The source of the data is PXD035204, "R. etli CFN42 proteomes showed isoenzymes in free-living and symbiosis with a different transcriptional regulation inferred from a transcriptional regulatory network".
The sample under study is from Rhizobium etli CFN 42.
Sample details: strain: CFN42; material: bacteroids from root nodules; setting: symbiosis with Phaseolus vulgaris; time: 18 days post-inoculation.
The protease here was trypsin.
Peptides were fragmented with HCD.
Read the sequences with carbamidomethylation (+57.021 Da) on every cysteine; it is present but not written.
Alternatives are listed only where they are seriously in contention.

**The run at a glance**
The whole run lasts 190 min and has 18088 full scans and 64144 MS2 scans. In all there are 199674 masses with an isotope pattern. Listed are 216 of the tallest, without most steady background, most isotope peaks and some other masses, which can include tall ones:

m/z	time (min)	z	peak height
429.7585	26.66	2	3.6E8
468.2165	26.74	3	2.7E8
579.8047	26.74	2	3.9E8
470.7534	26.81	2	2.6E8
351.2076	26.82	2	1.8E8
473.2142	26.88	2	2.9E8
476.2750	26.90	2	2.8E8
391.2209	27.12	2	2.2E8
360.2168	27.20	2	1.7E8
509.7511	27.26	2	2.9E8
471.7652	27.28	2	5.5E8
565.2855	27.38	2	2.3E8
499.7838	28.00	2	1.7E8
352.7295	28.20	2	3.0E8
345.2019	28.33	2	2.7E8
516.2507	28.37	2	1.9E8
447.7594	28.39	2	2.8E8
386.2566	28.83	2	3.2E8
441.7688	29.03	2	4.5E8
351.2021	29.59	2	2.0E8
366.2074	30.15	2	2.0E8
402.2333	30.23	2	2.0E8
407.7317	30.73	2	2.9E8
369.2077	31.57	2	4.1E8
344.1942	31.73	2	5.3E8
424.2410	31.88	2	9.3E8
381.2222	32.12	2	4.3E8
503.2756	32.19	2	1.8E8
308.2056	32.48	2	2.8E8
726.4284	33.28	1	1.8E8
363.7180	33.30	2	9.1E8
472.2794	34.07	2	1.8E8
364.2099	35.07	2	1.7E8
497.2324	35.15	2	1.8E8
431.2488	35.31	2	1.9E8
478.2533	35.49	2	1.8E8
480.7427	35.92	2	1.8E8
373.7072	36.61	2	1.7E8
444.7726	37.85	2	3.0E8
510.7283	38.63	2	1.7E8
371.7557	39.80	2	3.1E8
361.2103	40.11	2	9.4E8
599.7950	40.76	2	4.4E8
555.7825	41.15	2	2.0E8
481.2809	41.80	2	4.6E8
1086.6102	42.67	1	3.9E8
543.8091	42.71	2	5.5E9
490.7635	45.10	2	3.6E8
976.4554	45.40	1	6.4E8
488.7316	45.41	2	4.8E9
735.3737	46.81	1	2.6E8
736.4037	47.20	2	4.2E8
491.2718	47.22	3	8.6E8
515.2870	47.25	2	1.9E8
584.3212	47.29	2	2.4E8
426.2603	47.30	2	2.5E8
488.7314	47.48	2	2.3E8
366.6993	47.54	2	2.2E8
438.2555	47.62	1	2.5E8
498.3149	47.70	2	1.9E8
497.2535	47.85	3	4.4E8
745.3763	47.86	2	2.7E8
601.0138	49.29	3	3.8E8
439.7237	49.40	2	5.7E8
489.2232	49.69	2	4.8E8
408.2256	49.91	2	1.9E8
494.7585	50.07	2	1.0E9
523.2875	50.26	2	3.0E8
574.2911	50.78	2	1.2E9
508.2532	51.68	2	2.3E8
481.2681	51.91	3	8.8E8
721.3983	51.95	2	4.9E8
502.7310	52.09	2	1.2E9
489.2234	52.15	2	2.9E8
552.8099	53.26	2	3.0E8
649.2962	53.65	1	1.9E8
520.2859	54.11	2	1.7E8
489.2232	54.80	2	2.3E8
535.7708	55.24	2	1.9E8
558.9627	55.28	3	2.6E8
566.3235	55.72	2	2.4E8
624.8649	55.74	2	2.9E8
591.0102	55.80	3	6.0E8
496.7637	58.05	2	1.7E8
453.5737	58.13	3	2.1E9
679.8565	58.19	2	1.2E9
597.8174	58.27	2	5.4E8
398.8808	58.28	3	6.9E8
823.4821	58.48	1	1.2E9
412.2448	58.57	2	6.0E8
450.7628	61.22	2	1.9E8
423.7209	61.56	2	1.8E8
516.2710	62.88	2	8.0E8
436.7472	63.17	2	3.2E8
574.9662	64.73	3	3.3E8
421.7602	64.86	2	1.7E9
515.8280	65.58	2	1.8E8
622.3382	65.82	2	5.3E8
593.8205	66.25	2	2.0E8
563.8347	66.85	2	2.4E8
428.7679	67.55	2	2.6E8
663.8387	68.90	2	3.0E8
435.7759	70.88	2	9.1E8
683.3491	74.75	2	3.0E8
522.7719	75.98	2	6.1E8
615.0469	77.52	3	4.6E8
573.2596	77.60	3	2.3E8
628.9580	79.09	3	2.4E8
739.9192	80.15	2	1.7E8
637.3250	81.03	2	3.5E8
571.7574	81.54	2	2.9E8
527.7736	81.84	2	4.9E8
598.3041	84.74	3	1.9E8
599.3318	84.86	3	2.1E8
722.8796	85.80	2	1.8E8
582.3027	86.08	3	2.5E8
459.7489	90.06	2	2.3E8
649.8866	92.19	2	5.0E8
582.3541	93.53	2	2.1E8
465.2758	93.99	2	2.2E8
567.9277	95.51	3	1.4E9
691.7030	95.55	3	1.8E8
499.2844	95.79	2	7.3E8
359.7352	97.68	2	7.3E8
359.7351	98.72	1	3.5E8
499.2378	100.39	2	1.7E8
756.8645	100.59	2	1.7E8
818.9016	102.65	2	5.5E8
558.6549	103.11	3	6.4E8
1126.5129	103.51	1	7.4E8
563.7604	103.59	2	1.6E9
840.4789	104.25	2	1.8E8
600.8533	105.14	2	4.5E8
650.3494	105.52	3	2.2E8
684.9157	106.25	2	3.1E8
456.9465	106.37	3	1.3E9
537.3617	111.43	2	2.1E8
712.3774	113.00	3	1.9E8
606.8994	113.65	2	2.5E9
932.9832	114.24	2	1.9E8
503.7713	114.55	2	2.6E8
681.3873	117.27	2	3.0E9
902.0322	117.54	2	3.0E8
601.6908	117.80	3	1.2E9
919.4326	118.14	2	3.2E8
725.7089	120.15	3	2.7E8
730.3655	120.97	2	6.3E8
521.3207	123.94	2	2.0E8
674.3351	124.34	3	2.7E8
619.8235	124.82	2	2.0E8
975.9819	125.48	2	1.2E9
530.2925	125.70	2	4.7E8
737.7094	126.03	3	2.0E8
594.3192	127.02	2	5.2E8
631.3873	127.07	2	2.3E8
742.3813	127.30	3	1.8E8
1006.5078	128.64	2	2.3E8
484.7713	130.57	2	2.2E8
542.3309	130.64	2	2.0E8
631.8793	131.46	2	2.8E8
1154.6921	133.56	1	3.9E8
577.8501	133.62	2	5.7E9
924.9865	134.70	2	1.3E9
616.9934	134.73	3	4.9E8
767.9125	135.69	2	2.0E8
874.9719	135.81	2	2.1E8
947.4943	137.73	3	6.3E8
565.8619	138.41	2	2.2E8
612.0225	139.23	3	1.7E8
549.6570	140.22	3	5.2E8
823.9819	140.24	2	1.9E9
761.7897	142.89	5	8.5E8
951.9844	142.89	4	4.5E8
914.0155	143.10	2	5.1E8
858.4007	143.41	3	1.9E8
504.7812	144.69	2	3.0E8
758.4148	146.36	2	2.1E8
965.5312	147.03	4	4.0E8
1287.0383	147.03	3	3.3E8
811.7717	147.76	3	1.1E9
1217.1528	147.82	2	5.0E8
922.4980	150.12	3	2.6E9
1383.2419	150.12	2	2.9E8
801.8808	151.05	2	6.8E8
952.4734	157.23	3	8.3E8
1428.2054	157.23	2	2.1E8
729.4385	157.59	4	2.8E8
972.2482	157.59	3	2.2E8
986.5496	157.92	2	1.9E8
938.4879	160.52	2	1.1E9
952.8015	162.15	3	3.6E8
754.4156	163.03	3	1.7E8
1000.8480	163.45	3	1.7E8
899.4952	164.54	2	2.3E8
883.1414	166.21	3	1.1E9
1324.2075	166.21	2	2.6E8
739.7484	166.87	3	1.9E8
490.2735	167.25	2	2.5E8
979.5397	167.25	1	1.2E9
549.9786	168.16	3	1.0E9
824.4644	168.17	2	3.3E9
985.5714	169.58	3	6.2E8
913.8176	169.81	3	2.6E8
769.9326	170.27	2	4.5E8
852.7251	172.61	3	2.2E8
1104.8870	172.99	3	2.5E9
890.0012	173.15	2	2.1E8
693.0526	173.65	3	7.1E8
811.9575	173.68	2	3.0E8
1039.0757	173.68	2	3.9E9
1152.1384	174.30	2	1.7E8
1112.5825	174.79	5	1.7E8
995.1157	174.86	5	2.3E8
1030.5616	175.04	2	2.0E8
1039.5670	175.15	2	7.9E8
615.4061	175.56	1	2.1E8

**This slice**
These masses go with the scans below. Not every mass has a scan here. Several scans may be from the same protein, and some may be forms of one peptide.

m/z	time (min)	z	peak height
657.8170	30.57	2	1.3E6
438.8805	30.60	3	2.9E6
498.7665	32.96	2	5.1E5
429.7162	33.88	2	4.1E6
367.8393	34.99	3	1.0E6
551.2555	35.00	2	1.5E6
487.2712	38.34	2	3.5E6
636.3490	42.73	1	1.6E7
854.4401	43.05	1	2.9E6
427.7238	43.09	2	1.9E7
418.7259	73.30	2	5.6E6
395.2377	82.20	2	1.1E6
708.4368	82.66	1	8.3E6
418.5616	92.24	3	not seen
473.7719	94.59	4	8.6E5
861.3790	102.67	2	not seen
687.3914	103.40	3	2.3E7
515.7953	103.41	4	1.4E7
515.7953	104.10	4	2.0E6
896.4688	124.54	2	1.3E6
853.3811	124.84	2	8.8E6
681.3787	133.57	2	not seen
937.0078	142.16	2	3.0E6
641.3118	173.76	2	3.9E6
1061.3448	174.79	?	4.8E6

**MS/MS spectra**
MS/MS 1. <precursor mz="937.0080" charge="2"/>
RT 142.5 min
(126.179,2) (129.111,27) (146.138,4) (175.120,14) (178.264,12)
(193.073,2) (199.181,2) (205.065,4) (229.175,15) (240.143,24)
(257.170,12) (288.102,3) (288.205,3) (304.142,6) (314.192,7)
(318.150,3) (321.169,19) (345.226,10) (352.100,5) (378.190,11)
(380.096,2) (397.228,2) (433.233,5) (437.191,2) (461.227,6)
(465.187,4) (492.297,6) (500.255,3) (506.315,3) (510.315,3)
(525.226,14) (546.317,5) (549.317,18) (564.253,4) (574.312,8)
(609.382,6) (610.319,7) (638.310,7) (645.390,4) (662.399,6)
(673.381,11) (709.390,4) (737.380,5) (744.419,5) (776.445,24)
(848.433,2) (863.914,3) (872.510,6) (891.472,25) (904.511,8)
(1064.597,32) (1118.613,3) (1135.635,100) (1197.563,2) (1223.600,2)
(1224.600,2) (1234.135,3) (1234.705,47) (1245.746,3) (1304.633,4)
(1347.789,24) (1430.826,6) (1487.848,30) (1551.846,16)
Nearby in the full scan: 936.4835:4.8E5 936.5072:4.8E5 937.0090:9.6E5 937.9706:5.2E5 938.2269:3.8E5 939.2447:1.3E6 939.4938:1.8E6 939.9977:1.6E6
Marked peaks: none
Potential peptides: no reliable match

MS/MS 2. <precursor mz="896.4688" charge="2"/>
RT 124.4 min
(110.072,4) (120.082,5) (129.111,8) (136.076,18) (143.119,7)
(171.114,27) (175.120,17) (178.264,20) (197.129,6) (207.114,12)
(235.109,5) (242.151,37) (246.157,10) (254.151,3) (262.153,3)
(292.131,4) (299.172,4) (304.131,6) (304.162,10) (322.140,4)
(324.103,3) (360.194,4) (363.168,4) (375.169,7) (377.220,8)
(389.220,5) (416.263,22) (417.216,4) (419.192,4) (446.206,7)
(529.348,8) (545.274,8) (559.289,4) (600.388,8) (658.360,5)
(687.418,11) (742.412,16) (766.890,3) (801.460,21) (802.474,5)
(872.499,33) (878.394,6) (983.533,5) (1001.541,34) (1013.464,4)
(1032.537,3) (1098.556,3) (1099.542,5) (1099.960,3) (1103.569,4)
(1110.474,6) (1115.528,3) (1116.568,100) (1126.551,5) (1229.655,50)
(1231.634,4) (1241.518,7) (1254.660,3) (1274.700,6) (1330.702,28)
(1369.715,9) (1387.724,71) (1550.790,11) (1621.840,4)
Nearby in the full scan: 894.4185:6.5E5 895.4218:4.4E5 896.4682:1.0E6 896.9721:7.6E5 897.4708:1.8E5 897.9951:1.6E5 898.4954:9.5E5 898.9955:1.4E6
Marked peaks: 175.12 y1+, 246.16 y2+, 416.26 y4+, 529.35 y5+, 600.39 y6+, 687.42 y7+, 801.46 y8+, 872.50 y9+, 1001.54 y10+, 1116.57 y11+, 1229.66 y12+, 1330.70 y13+, 1387.72 y14+, 1550.79 y15+, 171.11 b2+, 242.15 b3+, 983.53 y10-H2O+, 1098.56 y11-H2O+, 1099.54 y11-NH3+, 1369.72 y14-H2O+, 766.89 y15-H2O++, 545.27 b6-H2O+, 658.36 b7-H2O+, 143.12 a2+, 207.11 int AY-CO, 235.11 int AY, 292.13 int AYG, 304.13 int YGT-H2O, 322.14 int YGT, 363.17 int AAYG, 136.08 immonium Y
Potential peptides:
1. VAAYGTIDEANSAIGLAR [99%]

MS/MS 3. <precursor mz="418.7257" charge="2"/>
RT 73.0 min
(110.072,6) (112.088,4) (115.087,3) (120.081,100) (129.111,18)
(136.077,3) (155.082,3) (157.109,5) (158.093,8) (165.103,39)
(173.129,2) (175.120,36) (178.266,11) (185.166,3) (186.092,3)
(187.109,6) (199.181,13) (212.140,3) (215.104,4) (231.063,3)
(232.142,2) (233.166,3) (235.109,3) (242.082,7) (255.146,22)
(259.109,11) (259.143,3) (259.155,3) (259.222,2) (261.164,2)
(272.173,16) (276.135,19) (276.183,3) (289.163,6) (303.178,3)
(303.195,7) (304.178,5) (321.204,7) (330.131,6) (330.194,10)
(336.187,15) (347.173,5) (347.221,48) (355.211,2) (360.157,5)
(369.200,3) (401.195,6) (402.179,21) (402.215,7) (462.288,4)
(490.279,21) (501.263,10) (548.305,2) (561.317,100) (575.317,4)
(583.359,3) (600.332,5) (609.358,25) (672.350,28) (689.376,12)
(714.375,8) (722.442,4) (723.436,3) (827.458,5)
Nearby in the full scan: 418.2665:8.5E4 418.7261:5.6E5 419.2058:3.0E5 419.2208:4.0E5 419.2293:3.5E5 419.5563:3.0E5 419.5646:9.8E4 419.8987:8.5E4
Marked peaks: 175.12 y1+, 272.17 y2+, 490.28 y4+, 561.32 y5+, 689.38 y6+, 276.14 b2+, 347.17 b3+, 157.11 y1-H2O+, 158.09 y1-NH3+, 255.15 y2-NH3+, 402.22 y3-NH3+, 672.35 y6-NH3+, 259.11 b2-NH3+, 112.09 immonium R-NH3, 120.08 immonium F
Potential peptides:
1. FQAAFPR [98%]

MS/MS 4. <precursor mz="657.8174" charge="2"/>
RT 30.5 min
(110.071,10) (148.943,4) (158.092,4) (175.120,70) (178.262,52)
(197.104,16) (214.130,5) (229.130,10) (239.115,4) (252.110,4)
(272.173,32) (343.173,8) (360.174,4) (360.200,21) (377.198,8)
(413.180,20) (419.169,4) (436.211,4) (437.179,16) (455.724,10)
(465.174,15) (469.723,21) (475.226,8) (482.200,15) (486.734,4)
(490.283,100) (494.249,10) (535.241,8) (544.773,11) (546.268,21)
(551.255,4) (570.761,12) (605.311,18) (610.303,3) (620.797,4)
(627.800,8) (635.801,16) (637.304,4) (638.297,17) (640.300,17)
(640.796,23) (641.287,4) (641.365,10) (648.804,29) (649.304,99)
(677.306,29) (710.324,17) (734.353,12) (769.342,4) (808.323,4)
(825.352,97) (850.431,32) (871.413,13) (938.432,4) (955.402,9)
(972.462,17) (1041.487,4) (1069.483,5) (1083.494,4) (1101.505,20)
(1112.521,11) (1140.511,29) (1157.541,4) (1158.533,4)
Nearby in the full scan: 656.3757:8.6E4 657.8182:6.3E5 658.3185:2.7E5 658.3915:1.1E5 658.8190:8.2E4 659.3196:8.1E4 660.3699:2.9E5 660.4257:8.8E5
Marked peaks: 175.12 y1+, 377.20 y3+, 490.28 y4+, 605.31 y5+, 734.35 y6+, 871.41 y7+, 436.21 y7++, 972.46 y8+, 486.73 y8++, 1101.51 y9+, 551.26 y9++, 214.13 b2+, 343.17 b3+, 710.32 b6+, 825.35 b7+, 413.18 b7++, 938.43 b8+, 469.72 b8++, 1069.48 b9+, 535.24 b9++, 1140.51 b10+, 570.76 b10++, 158.09 y1-NH3+, 229.13 y2-NH3+, 360.17 y3-NH3+, 1083.49 y9-H2O+, 620.80 y10-NH3++, 197.10 b2-NH3+, 808.32 b7-NH3+, 1041.49 a9+, 1112.52 a10+, 649.30 precursor-NH3++, 239.12 int TH, 110.07 immonium H
Potential peptides:
1. GRETHEDIMAR [99%]

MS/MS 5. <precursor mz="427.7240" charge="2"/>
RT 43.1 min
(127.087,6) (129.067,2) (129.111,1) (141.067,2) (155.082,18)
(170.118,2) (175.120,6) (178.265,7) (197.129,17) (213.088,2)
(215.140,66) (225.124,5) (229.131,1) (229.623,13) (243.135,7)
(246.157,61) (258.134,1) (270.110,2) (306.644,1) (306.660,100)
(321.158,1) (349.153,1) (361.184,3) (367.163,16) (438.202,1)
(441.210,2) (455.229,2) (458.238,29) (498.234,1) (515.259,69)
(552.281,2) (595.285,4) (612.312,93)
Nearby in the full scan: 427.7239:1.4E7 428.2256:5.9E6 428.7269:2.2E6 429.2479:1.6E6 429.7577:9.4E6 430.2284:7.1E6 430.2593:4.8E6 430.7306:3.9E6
Marked peaks: 175.12 y1+, 246.16 y2+, 361.18 y3+, 458.24 y4+, 229.62 y4++, 515.26 y5+, 258.13 y5++, 612.31 y6+, 306.66 y6++, 243.14 b2+, 229.13 y2-NH3+, 441.21 y4-NH3+, 498.23 y5-NH3+, 595.29 y6-NH3+, 225.12 b2-H2O+, 215.14 a2+, 127.09 int PG-CO, 155.08 int PG, 213.09 int PD, 270.11 int GPD, 367.16 int PGPD, 438.20 int PGPDA
Potential peptides:
1. ELPGPDAR [99%]

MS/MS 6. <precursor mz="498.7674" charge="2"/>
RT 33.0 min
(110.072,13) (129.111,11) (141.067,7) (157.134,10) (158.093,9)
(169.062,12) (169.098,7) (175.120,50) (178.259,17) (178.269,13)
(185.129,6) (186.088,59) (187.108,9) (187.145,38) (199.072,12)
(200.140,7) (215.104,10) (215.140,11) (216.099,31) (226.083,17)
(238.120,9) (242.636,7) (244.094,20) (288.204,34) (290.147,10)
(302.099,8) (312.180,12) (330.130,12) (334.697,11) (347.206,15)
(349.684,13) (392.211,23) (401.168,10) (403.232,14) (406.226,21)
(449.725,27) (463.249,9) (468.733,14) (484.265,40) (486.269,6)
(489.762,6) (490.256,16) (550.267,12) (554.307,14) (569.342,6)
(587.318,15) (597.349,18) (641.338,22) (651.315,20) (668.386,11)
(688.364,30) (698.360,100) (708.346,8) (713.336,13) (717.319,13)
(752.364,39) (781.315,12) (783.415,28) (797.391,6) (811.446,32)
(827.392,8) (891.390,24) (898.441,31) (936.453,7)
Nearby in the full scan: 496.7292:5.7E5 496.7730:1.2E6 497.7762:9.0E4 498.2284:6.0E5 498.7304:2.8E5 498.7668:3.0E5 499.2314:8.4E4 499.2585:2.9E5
Marked peaks: 175.12 y1+, 288.20 y2+, 554.31 y4+, 641.34 y5+, 698.36 y6+, 349.68 y6++, 811.45 y7+, 406.23 y7++, 463.25 y8++, 186.09 b2+, 169.06 b2-NH3+, 158.09 a2+, 489.76 precursor-H2O++, 490.26 precursor-NH3++, 110.07 immonium H
Potential peptides:
1. ANIGSHELR [99%]
Apparently also in the isolation window: NETTM[Oxidation]IDR [z=2] - 244.09 b2+, 290.15 y2+, 403.23 y3+, 550.27 y4+, 651.32 y5+, 752.36 y6+

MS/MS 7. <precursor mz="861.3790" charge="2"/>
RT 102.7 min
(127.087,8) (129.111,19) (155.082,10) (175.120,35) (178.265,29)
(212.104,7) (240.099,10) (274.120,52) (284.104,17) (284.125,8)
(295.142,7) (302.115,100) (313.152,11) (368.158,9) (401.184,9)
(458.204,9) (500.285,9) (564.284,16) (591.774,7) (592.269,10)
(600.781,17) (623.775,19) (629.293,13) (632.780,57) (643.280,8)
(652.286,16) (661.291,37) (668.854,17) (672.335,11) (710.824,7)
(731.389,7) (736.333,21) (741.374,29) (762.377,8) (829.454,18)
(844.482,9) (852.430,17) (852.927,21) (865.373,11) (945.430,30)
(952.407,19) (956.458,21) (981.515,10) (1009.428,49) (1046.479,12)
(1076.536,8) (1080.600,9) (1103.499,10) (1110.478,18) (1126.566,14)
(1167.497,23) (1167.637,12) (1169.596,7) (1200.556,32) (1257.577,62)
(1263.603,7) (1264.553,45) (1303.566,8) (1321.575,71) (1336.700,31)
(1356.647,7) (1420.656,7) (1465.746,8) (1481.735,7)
Marked peaks: 175.12 y1+, 564.28 y4+, 736.33 y6+, 865.37 y7+, 952.41 y8+, 1009.43 y9+, 1110.48 y10+, 1167.50 y11+, 1264.55 y12+, 632.78 y12++, 1321.58 y13+, 661.29 y13++, 1420.66 y14+, 710.82 y14++, 302.12 b2+, 401.18 b3+, 458.20 b4+, 500.29 y4-CH4SO+, 672.34 y6-CH4SO+, 945.43 y9-CH4SO+, 1046.48 y10-CH4SO+, 1103.50 y11-CH4SO+, 1200.56 y12-CH4SO+, 600.78 y12-CH4SO++, 623.78 y12-H2O++, 1257.58 y13-CH4SO+, 1303.57 y13-H2O+, 629.29 y13-CH4SO++, 652.29 y13-H2O++, 1356.65 y14-CH4SO+, 284.10 b2-H2O+, 274.12 a2+, 127.09 int GP-CO, 155.08 int GP, 212.10 int GPG, 313.15 int GPGT
Potential peptides:
1. DWVGPGTGSEGDM[Oxidation]LER [99%]
Apparently also in the isolation window: QQEPLGLGHAVWCAR [z=2] - 592.27 y4+, 762.38 y6+, 956.46 y8+, 1126.57 y10+, 1336.70 y12+, 1465.75 y13+

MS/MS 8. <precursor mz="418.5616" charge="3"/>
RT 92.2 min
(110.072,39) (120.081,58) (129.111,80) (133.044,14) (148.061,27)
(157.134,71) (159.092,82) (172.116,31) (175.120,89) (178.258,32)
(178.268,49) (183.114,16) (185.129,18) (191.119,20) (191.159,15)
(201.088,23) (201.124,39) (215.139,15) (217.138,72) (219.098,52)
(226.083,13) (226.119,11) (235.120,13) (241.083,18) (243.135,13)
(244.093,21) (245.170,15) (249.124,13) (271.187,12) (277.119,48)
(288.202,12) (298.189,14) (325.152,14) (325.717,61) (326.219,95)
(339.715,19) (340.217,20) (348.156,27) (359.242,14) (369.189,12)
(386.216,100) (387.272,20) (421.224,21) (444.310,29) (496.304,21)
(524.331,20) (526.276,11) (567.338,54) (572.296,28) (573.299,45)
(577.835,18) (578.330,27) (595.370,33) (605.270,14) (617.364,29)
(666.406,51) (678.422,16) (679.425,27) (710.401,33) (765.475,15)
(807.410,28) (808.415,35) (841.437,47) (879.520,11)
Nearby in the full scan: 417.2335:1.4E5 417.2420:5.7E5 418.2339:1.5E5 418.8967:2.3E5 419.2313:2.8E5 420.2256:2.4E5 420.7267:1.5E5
Marked peaks: 175.12 y1+, 288.20 y2+, 387.27 y3+, 524.33 y4+, 595.37 y5+, 298.19 y5++, 710.40 y6+, 841.44 y7+, 421.22 y7++, 185.13 b2+, 526.28 b5-H2O+, 157.13 a2+, 110.07 immonium H
Potential peptides:
1. ALEVMDAHVLR [99%]
Apparently also in the isolation window: MIENVVAHLAR [z=3] - 359.24 y3+, 496.30 y4+, 567.34 y5+, 666.41 y6+, 765.48 y7+, 879.52 y8+

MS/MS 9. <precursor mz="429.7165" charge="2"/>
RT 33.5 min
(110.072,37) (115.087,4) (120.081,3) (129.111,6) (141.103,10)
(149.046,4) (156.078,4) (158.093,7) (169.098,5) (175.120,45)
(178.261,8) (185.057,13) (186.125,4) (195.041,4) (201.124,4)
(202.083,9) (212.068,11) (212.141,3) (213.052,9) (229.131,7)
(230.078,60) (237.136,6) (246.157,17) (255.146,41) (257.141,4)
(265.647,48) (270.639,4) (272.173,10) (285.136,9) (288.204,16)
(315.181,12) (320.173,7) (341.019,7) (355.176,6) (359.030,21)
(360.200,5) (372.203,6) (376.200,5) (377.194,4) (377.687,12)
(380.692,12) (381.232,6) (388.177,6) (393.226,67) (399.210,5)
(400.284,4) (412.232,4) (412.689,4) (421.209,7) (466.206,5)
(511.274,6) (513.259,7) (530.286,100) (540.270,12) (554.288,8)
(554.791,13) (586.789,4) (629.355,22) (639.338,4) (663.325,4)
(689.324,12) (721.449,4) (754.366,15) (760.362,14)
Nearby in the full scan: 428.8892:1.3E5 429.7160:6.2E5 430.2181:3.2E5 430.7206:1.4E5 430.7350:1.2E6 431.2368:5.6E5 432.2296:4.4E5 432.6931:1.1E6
Marked peaks: 175.12 y1+, 246.16 y2+, 393.23 y3+, 530.29 y4+, 265.65 y4++, 629.36 y5+, 315.18 y5++, 372.20 y6++, 230.08 b2+, 466.21 b4+, 158.09 y1-NH3+, 229.13 y2-NH3+, 376.20 y3-NH3+, 513.26 y4-NH3+, 212.07 b2-H2O+, 213.05 b2-NH3+, 202.08 a2+, 237.14 int VH, 257.14 int HF-CO, 285.14 int HF, 110.07 immonium H, 120.08 immonium F
Potential peptides:
1. DNVHFAR [99%]

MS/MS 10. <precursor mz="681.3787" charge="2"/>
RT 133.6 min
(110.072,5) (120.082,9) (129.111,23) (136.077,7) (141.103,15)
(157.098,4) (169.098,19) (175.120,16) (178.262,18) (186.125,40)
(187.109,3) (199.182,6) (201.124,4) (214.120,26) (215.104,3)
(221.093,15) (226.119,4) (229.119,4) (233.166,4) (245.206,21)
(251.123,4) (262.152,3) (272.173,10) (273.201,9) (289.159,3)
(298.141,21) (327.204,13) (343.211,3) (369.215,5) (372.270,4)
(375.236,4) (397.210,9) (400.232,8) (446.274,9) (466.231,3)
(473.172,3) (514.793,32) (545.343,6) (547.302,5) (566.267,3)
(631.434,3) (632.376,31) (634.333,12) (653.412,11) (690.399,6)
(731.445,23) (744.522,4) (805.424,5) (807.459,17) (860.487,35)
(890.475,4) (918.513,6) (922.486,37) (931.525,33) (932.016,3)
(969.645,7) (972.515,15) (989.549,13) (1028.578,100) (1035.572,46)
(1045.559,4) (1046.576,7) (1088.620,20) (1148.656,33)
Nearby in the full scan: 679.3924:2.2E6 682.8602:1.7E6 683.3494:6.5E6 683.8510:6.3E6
Marked peaks: 175.12 y1+, 262.15 y2+, 375.24 y3+, 446.27 y4+, 545.34 y5+, 632.38 y6+, 731.45 y7+, 860.49 y8+, 931.53 y9+, 1028.58 y10+, 514.79 y10++, 221.09 b2+, 298.14 int PAE, 397.21 int PAEV, 136.08 immonium Y
Potential peptides:
1. YGIPAEVSVALSR [99%]

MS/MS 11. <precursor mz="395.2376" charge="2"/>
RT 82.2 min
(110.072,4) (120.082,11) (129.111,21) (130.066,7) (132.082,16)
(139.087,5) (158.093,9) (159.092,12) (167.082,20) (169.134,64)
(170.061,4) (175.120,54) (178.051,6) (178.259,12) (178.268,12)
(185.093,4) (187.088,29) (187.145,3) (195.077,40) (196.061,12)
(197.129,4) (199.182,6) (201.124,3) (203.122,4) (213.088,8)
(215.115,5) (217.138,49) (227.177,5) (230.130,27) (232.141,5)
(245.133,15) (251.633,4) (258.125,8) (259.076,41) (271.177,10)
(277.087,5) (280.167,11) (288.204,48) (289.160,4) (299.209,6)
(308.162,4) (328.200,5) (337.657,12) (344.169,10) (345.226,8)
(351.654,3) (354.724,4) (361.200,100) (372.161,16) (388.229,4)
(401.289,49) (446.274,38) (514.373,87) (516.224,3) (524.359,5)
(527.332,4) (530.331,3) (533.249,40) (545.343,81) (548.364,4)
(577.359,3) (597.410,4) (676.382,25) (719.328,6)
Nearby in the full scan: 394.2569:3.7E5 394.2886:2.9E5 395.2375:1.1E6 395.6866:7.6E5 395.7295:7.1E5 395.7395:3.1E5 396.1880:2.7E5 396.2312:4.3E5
Marked peaks: 175.12 y1+, 232.14 y2+, 345.23 y3+, 446.27 y4+, 545.34 y5+, 676.38 y6+, 245.13 b2+, 158.09 y1-NH3+, 215.12 y2-NH3+, 328.20 y3-NH3+, 527.33 y5-H2O+, 217.14 a2+
Potential peptides:
1. LMVTLGR [90%]
2. LMVTIGR [10%]
Mass alone cannot separate the I and L versions.

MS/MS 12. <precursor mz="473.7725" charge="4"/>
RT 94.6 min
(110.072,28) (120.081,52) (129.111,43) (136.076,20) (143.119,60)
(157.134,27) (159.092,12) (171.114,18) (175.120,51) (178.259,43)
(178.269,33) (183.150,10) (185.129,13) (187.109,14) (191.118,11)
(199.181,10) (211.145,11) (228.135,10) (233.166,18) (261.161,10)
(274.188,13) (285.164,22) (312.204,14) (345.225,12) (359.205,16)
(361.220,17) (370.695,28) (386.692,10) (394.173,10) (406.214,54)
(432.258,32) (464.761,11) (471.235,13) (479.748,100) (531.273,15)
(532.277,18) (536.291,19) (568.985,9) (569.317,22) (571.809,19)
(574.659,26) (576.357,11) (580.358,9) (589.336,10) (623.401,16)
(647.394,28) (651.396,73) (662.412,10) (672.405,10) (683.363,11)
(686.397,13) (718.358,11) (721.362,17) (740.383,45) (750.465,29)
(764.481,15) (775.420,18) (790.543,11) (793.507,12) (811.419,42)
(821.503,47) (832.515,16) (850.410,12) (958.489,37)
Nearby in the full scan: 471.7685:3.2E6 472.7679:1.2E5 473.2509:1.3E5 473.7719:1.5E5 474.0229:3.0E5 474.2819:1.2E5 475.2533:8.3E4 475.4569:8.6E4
Marked peaks: 175.12 y1+, 432.26 y4+, 569.32 y5+, 285.16 y5++, 683.36 y6+, 740.38 y7+, 370.70 y7++, 811.42 y8+, 406.21 y8++, 958.49 y9+, 479.75 y9++, 536.29 y10++, 571.81 y11++, 574.66 y16+++, 171.11 b2+, 651.40 b6+, 750.47 b7+, 821.50 b8+, 471.24 y9-NH3++, 143.12 a2+, 623.40 a6+, 793.51 a8+, 157.13 int AI-CO, 183.15 int PL-CO, 185.13 int AI, 211.15 int PL, 233.17 int IF-CO, 261.16 int IF, 110.07 immonium H, 120.08 immonium F
Potential peptides:
1. AVNRPLVAIFAGNHGVTR [99%]

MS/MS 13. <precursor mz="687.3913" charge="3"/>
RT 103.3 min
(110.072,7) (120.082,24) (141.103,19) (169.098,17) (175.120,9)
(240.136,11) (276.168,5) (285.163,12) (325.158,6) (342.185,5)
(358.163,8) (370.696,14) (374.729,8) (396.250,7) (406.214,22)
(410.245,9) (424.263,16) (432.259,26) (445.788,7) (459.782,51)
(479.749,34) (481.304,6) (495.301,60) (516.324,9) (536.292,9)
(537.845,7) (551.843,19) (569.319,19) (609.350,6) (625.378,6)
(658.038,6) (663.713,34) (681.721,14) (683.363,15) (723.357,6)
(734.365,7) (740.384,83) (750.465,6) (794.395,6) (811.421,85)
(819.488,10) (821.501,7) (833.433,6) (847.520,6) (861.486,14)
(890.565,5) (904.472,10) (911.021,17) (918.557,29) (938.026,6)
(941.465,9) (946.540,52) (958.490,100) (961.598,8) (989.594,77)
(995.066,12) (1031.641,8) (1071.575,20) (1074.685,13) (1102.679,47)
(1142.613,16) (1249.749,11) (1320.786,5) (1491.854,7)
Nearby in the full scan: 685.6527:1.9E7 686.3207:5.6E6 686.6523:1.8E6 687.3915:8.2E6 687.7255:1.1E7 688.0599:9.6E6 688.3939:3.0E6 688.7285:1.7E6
Compared with scan 12, the neutral mass is about 168.09 Da heavier. Recurring here: scan 12's y6+, y7+, y7++, y8+, y8++, y9+, y9++ and y10++. Moved by the same mass: that scan's b6+ to 819.49 (b8+ here), b7+ to 918.56 (b9+ here), b8+ to 989.59 (b10+ here).
Marked peaks: 175.12 y1+, 276.17 y2+, 432.26 y4+, 569.32 y5+, 285.16 y5++, 683.36 y6+, 342.19 y6++, 740.38 y7+, 370.70 y7++, 811.42 y8+, 406.21 y8++, 958.49 y9+, 479.75 y9++, 1071.58 y10+, 536.29 y10++, 1142.61 y11+, 861.49 y16++, 911.02 y17++, 946.54 y18++, 995.07 y19++, 663.71 y19+++, 169.10 b2+, 240.14 b3+, 609.35 b6+, 819.49 b8+, 410.25 b8++, 918.56 b9+, 459.78 b9++, 989.59 b10+, 495.30 b10++, 1102.68 b11+, 551.84 b11++, 1249.75 b12+, 625.38 b12++, 1320.79 b13+, 1491.85 b15+, 723.36 y7-NH3+, 794.40 y8-NH3+, 941.47 y9-NH3+, 938.03 y18-NH3++, 141.10 a2+, 890.57 a9+, 961.60 a10+, 1074.69 a11+, 681.72 precursor-NH3+++, 110.07 immonium H, 120.08 immonium F
Potential peptides:
1. APAVNRPLVAIFAGNHGVTR [99%]

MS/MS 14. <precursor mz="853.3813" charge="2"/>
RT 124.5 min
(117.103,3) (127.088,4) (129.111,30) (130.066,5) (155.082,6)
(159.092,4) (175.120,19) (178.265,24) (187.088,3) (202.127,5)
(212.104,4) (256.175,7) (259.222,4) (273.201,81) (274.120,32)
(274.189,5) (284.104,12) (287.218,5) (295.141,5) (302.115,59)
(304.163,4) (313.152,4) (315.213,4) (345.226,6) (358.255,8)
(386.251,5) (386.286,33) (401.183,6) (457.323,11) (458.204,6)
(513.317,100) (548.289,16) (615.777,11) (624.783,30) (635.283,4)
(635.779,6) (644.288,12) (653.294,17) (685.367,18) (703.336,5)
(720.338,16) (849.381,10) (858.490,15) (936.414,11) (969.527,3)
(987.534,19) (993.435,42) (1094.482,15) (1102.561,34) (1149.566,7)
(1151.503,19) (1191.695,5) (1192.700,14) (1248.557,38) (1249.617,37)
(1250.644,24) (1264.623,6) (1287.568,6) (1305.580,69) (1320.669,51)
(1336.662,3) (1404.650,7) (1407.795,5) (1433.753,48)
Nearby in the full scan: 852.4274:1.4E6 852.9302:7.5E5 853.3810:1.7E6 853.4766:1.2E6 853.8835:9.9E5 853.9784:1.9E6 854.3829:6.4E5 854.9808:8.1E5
Relative to scan 7, the neutral mass is about 16.00 Da lighter. Shared peaks include scan 7's b2+, b3+, b4+ and y1+. Shifted by that mass: scan 7's y4+ to 548.29, y6+ to 720.34, y7+ to 849.38, y8+ to 936.41, y9+ to 993.44.
Marked peaks: 175.12 y1+, 304.16 y2+, 548.29 y4+, 720.34 y6+, 849.38 y7+, 936.41 y8+, 993.44 y9+, 1094.48 y10+, 1151.50 y11+, 1248.56 y12+, 624.78 y12++, 1305.58 y13+, 653.29 y13++, 1404.65 y14+, 302.12 b2+, 401.18 b3+, 458.20 b4+, 615.78 y12-H2O++, 1287.57 y13-H2O+, 644.29 y13-H2O++, 284.10 b2-H2O+, 274.12 a2+, 127.09 int GP-CO, 155.08 int GP, 212.10 int GPG, 313.15 int GPGT, 159.09 immonium W
Potential peptides:
1. DWVGPGTGSEGDMLER [99%]

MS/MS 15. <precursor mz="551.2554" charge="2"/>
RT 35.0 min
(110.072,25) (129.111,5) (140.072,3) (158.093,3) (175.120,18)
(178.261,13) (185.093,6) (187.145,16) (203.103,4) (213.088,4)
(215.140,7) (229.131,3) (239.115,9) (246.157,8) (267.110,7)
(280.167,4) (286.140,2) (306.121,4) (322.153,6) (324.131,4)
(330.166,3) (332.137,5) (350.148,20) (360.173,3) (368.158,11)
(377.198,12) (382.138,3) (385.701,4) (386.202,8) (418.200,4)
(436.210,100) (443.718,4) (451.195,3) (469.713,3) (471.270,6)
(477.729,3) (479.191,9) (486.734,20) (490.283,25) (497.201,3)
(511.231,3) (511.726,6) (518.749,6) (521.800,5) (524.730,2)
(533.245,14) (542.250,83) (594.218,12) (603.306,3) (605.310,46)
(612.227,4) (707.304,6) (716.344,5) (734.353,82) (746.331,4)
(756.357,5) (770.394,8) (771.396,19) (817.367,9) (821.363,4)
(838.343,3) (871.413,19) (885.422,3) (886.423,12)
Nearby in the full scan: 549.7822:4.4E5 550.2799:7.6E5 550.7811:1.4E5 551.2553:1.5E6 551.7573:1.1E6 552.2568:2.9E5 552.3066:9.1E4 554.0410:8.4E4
Relative to scan 4, the neutral mass is about 213.12 Da lighter. The peaks in common include that scan's y1+, y3+, y4+, y5+, y6+, y7+, y7++ and y8++. Shifted by that mass: that scan's b6+ to 497.20 (b4+ here), b7+ to 612.23 (b5+ here).
Marked peaks: 175.12 y1+, 246.16 y2+, 377.20 y3+, 490.28 y4+, 605.31 y5+, 734.35 y6+, 871.41 y7+, 436.21 y7++, 486.73 y8++, 368.16 b3+, 497.20 b4+, 612.23 b5+, 158.09 y1-NH3+, 229.13 y2-NH3+, 360.17 y3-NH3+, 716.34 y6-H2O+, 477.73 y8-H2O++, 213.09 b2-H2O+, 350.15 b3-H2O+, 479.19 b4-H2O+, 594.22 b5-H2O+, 707.30 b6-H2O+, 838.34 b7-H2O+, 203.10 a2+, 542.25 precursor-H2O++, 239.12 int TH, 267.11 int HE, 382.14 int HED, 110.07 immonium H
Potential peptides:
1. ETHEDIMAR [99%]
Apparently also in the isolation window: DAVACDPQAR [z=2] - 286.14 b3+, 471.27 y4+, 746.33 y6+, 817.37 y7+

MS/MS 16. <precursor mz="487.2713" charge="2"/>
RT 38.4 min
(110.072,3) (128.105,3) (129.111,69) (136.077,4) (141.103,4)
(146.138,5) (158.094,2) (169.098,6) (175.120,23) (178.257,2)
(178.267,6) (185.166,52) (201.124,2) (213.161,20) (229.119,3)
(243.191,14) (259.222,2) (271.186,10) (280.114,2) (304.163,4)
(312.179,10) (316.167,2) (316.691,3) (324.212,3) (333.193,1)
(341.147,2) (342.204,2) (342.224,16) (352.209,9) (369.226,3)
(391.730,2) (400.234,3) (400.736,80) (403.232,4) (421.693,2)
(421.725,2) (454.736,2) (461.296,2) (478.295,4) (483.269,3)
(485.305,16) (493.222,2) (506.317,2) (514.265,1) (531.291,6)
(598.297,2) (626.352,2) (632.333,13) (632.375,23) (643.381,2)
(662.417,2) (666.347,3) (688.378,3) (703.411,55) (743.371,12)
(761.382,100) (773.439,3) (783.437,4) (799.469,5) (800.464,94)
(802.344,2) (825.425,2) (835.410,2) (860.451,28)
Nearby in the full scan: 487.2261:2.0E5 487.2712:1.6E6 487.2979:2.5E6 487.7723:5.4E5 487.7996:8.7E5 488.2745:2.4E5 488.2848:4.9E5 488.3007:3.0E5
Marked peaks: 175.12 y1+, 304.16 y2+, 403.23 y3+, 531.29 y4+, 632.33 y5+, 761.38 y6+, 860.45 y7+, 213.16 b2+, 342.20 b3+, 158.09 y1-NH3+, 514.27 y4-NH3+, 743.37 y6-H2O+, 421.73 y7-H2O++, 185.17 a2+
Potential peptides:
1. IVETQVER [99%]

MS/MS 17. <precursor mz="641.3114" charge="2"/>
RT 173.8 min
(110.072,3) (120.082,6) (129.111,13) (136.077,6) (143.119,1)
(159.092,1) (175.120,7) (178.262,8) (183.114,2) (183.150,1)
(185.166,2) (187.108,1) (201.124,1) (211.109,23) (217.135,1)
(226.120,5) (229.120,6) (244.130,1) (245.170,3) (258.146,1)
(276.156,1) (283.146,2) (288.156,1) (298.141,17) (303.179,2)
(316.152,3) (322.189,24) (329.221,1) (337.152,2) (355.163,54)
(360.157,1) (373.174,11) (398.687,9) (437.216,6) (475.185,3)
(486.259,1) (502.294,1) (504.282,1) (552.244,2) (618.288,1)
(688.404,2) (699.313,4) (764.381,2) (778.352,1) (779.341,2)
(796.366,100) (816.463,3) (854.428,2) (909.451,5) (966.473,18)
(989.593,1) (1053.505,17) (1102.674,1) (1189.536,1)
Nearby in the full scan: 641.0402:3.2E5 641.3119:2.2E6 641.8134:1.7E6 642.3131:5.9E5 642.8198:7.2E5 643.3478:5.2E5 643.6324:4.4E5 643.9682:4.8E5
Marked peaks: 175.12 y1+, 322.19 y2+, 437.22 y3+, 552.24 y4+, 699.31 y5+, 796.37 y6+, 398.69 y6++, 909.45 y7+, 966.47 y8+, 1053.51 y9+, 229.12 b2+, 316.15 b3+, 373.17 b4+, 486.26 b5+, 778.35 y6-H2O+, 779.34 y6-NH3+, 211.11 b2-H2O+, 298.14 b3-H2O+, 355.16 b4-H2O+, 201.12 a2+, 288.16 a3+, 187.11 int VS, 226.12 int VSG-H2O, 244.13 int VSG, 258.15 int SGL, 360.16 int PFD, 475.19 int PFDD, 120.08 immonium F
Potential peptides:
1. [Acetyl]-SVSGLPFDDFR [99%]

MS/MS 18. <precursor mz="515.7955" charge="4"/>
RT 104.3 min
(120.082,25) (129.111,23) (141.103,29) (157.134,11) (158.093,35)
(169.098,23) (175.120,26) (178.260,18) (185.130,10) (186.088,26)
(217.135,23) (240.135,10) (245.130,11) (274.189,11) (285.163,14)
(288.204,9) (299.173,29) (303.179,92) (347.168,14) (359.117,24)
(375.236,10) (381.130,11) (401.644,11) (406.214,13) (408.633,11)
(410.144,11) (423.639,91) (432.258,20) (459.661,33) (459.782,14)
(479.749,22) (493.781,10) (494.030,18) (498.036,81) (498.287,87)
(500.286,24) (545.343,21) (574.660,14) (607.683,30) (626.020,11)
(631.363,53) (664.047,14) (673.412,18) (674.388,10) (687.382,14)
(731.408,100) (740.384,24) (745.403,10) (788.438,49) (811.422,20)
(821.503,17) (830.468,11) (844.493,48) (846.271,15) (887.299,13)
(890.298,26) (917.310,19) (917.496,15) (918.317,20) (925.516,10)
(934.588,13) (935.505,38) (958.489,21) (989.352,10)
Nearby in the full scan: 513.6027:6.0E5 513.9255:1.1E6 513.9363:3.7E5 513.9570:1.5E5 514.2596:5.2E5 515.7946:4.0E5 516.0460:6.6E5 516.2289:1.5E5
Same neutral mass as scan 13, at another charge. Recurring here: that scan's y1+, y4+, y5++, y7+, y8+, y8++, y9+ and y9++.
Marked peaks: 175.12 y1+, 375.24 y3+, 432.26 y4+, 285.16 y5++, 740.38 y7+, 811.42 y8+, 406.21 y8++, 958.49 y9+, 479.75 y9++, 574.66 y16+++, 607.68 y17+++, 631.36 y18+++, 498.04 y19++++, 169.10 b2+, 240.14 b3+, 459.78 b9++, 158.09 y1-NH3+, 141.10 a2+, 120.08 immonium F, 498.29 y19++++ iso1
Potential peptides:
1. APAVNRPLVAIFAGNHGVTR [99%]

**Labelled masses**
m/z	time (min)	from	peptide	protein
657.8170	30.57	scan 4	GRETHEDIMAR	gmk1
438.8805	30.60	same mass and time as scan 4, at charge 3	GRETHEDIMAR	gmk1
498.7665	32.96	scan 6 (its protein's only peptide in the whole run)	ANIGSHELR	rrpX (rests on one peptide)
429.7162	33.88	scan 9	DNVHFAR	gmk1
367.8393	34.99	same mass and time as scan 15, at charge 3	ETHEDIMAR	gmk1
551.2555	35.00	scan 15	ETHEDIMAR	gmk1
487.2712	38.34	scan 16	IVETQVER	Corrinoid adenosyltransferase (Q2K3P8)
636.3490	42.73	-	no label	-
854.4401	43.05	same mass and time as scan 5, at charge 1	ELPGPDAR	cobT
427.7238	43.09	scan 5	ELPGPDAR	cobT
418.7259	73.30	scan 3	FQAAFPR	gmk1
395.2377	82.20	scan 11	LMVTLGR	Corrinoid adenosyltransferase (Q2K3P8)
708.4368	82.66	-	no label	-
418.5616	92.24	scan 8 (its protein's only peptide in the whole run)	ALEVMDAHVLR	Ubiquinone/menaquinone biosynthesis methyltransferase protein (Q2KAY0) (rests on one peptide)
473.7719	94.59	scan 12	AVNRPLVAIFAGNHGVTR	cobT
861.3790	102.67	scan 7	DWVGPGTGSEGDM[Oxidation]LER	cobT
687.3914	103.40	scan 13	APAVNRPLVAIFAGNHGVTR	cobT
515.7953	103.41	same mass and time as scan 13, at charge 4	APAVNRPLVAIFAGNHGVTR	cobT
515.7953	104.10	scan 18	APAVNRPLVAIFAGNHGVTR	cobT
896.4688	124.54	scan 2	VAAYGTIDEANSAIGLAR	Corrinoid adenosyltransferase (Q2K3P8)
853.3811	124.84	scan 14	DWVGPGTGSEGDMLER	cobT
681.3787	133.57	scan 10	YGIPAEVSVALSR	gmk1
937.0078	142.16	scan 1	no label	-
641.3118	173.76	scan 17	[Acetyl]-SVSGLPFDDFR	cobT
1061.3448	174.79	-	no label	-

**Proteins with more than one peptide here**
- Scans 2, 11 and 16: 3 peptides of Corrinoid adenosyltransferase (RHE_CH03790, Q2K3P8). These scans cover residues 32-49, 92-99 and 142-148 of its 192 residues.
- Scans 3, 4, 9, 10 and 15: 5 peptides of Ribose 1,5-bisphosphate phosphokinase PhnN (gmk1, Q2KDV7). These scans cover residues 27-33, 75-87, 103-109 and 130-140 of its 185 residues.
- Scans 5, 7, 12, 13, 14, 17 and 18: 5 peptides of Nicotinate-nucleotide--dimethylbenzimidazole phosphoribosyltransferase (cobT, Q2K7G6). These scans cover residues 2-12, 17-24, 60-79 and 185-200 of its 338 residues.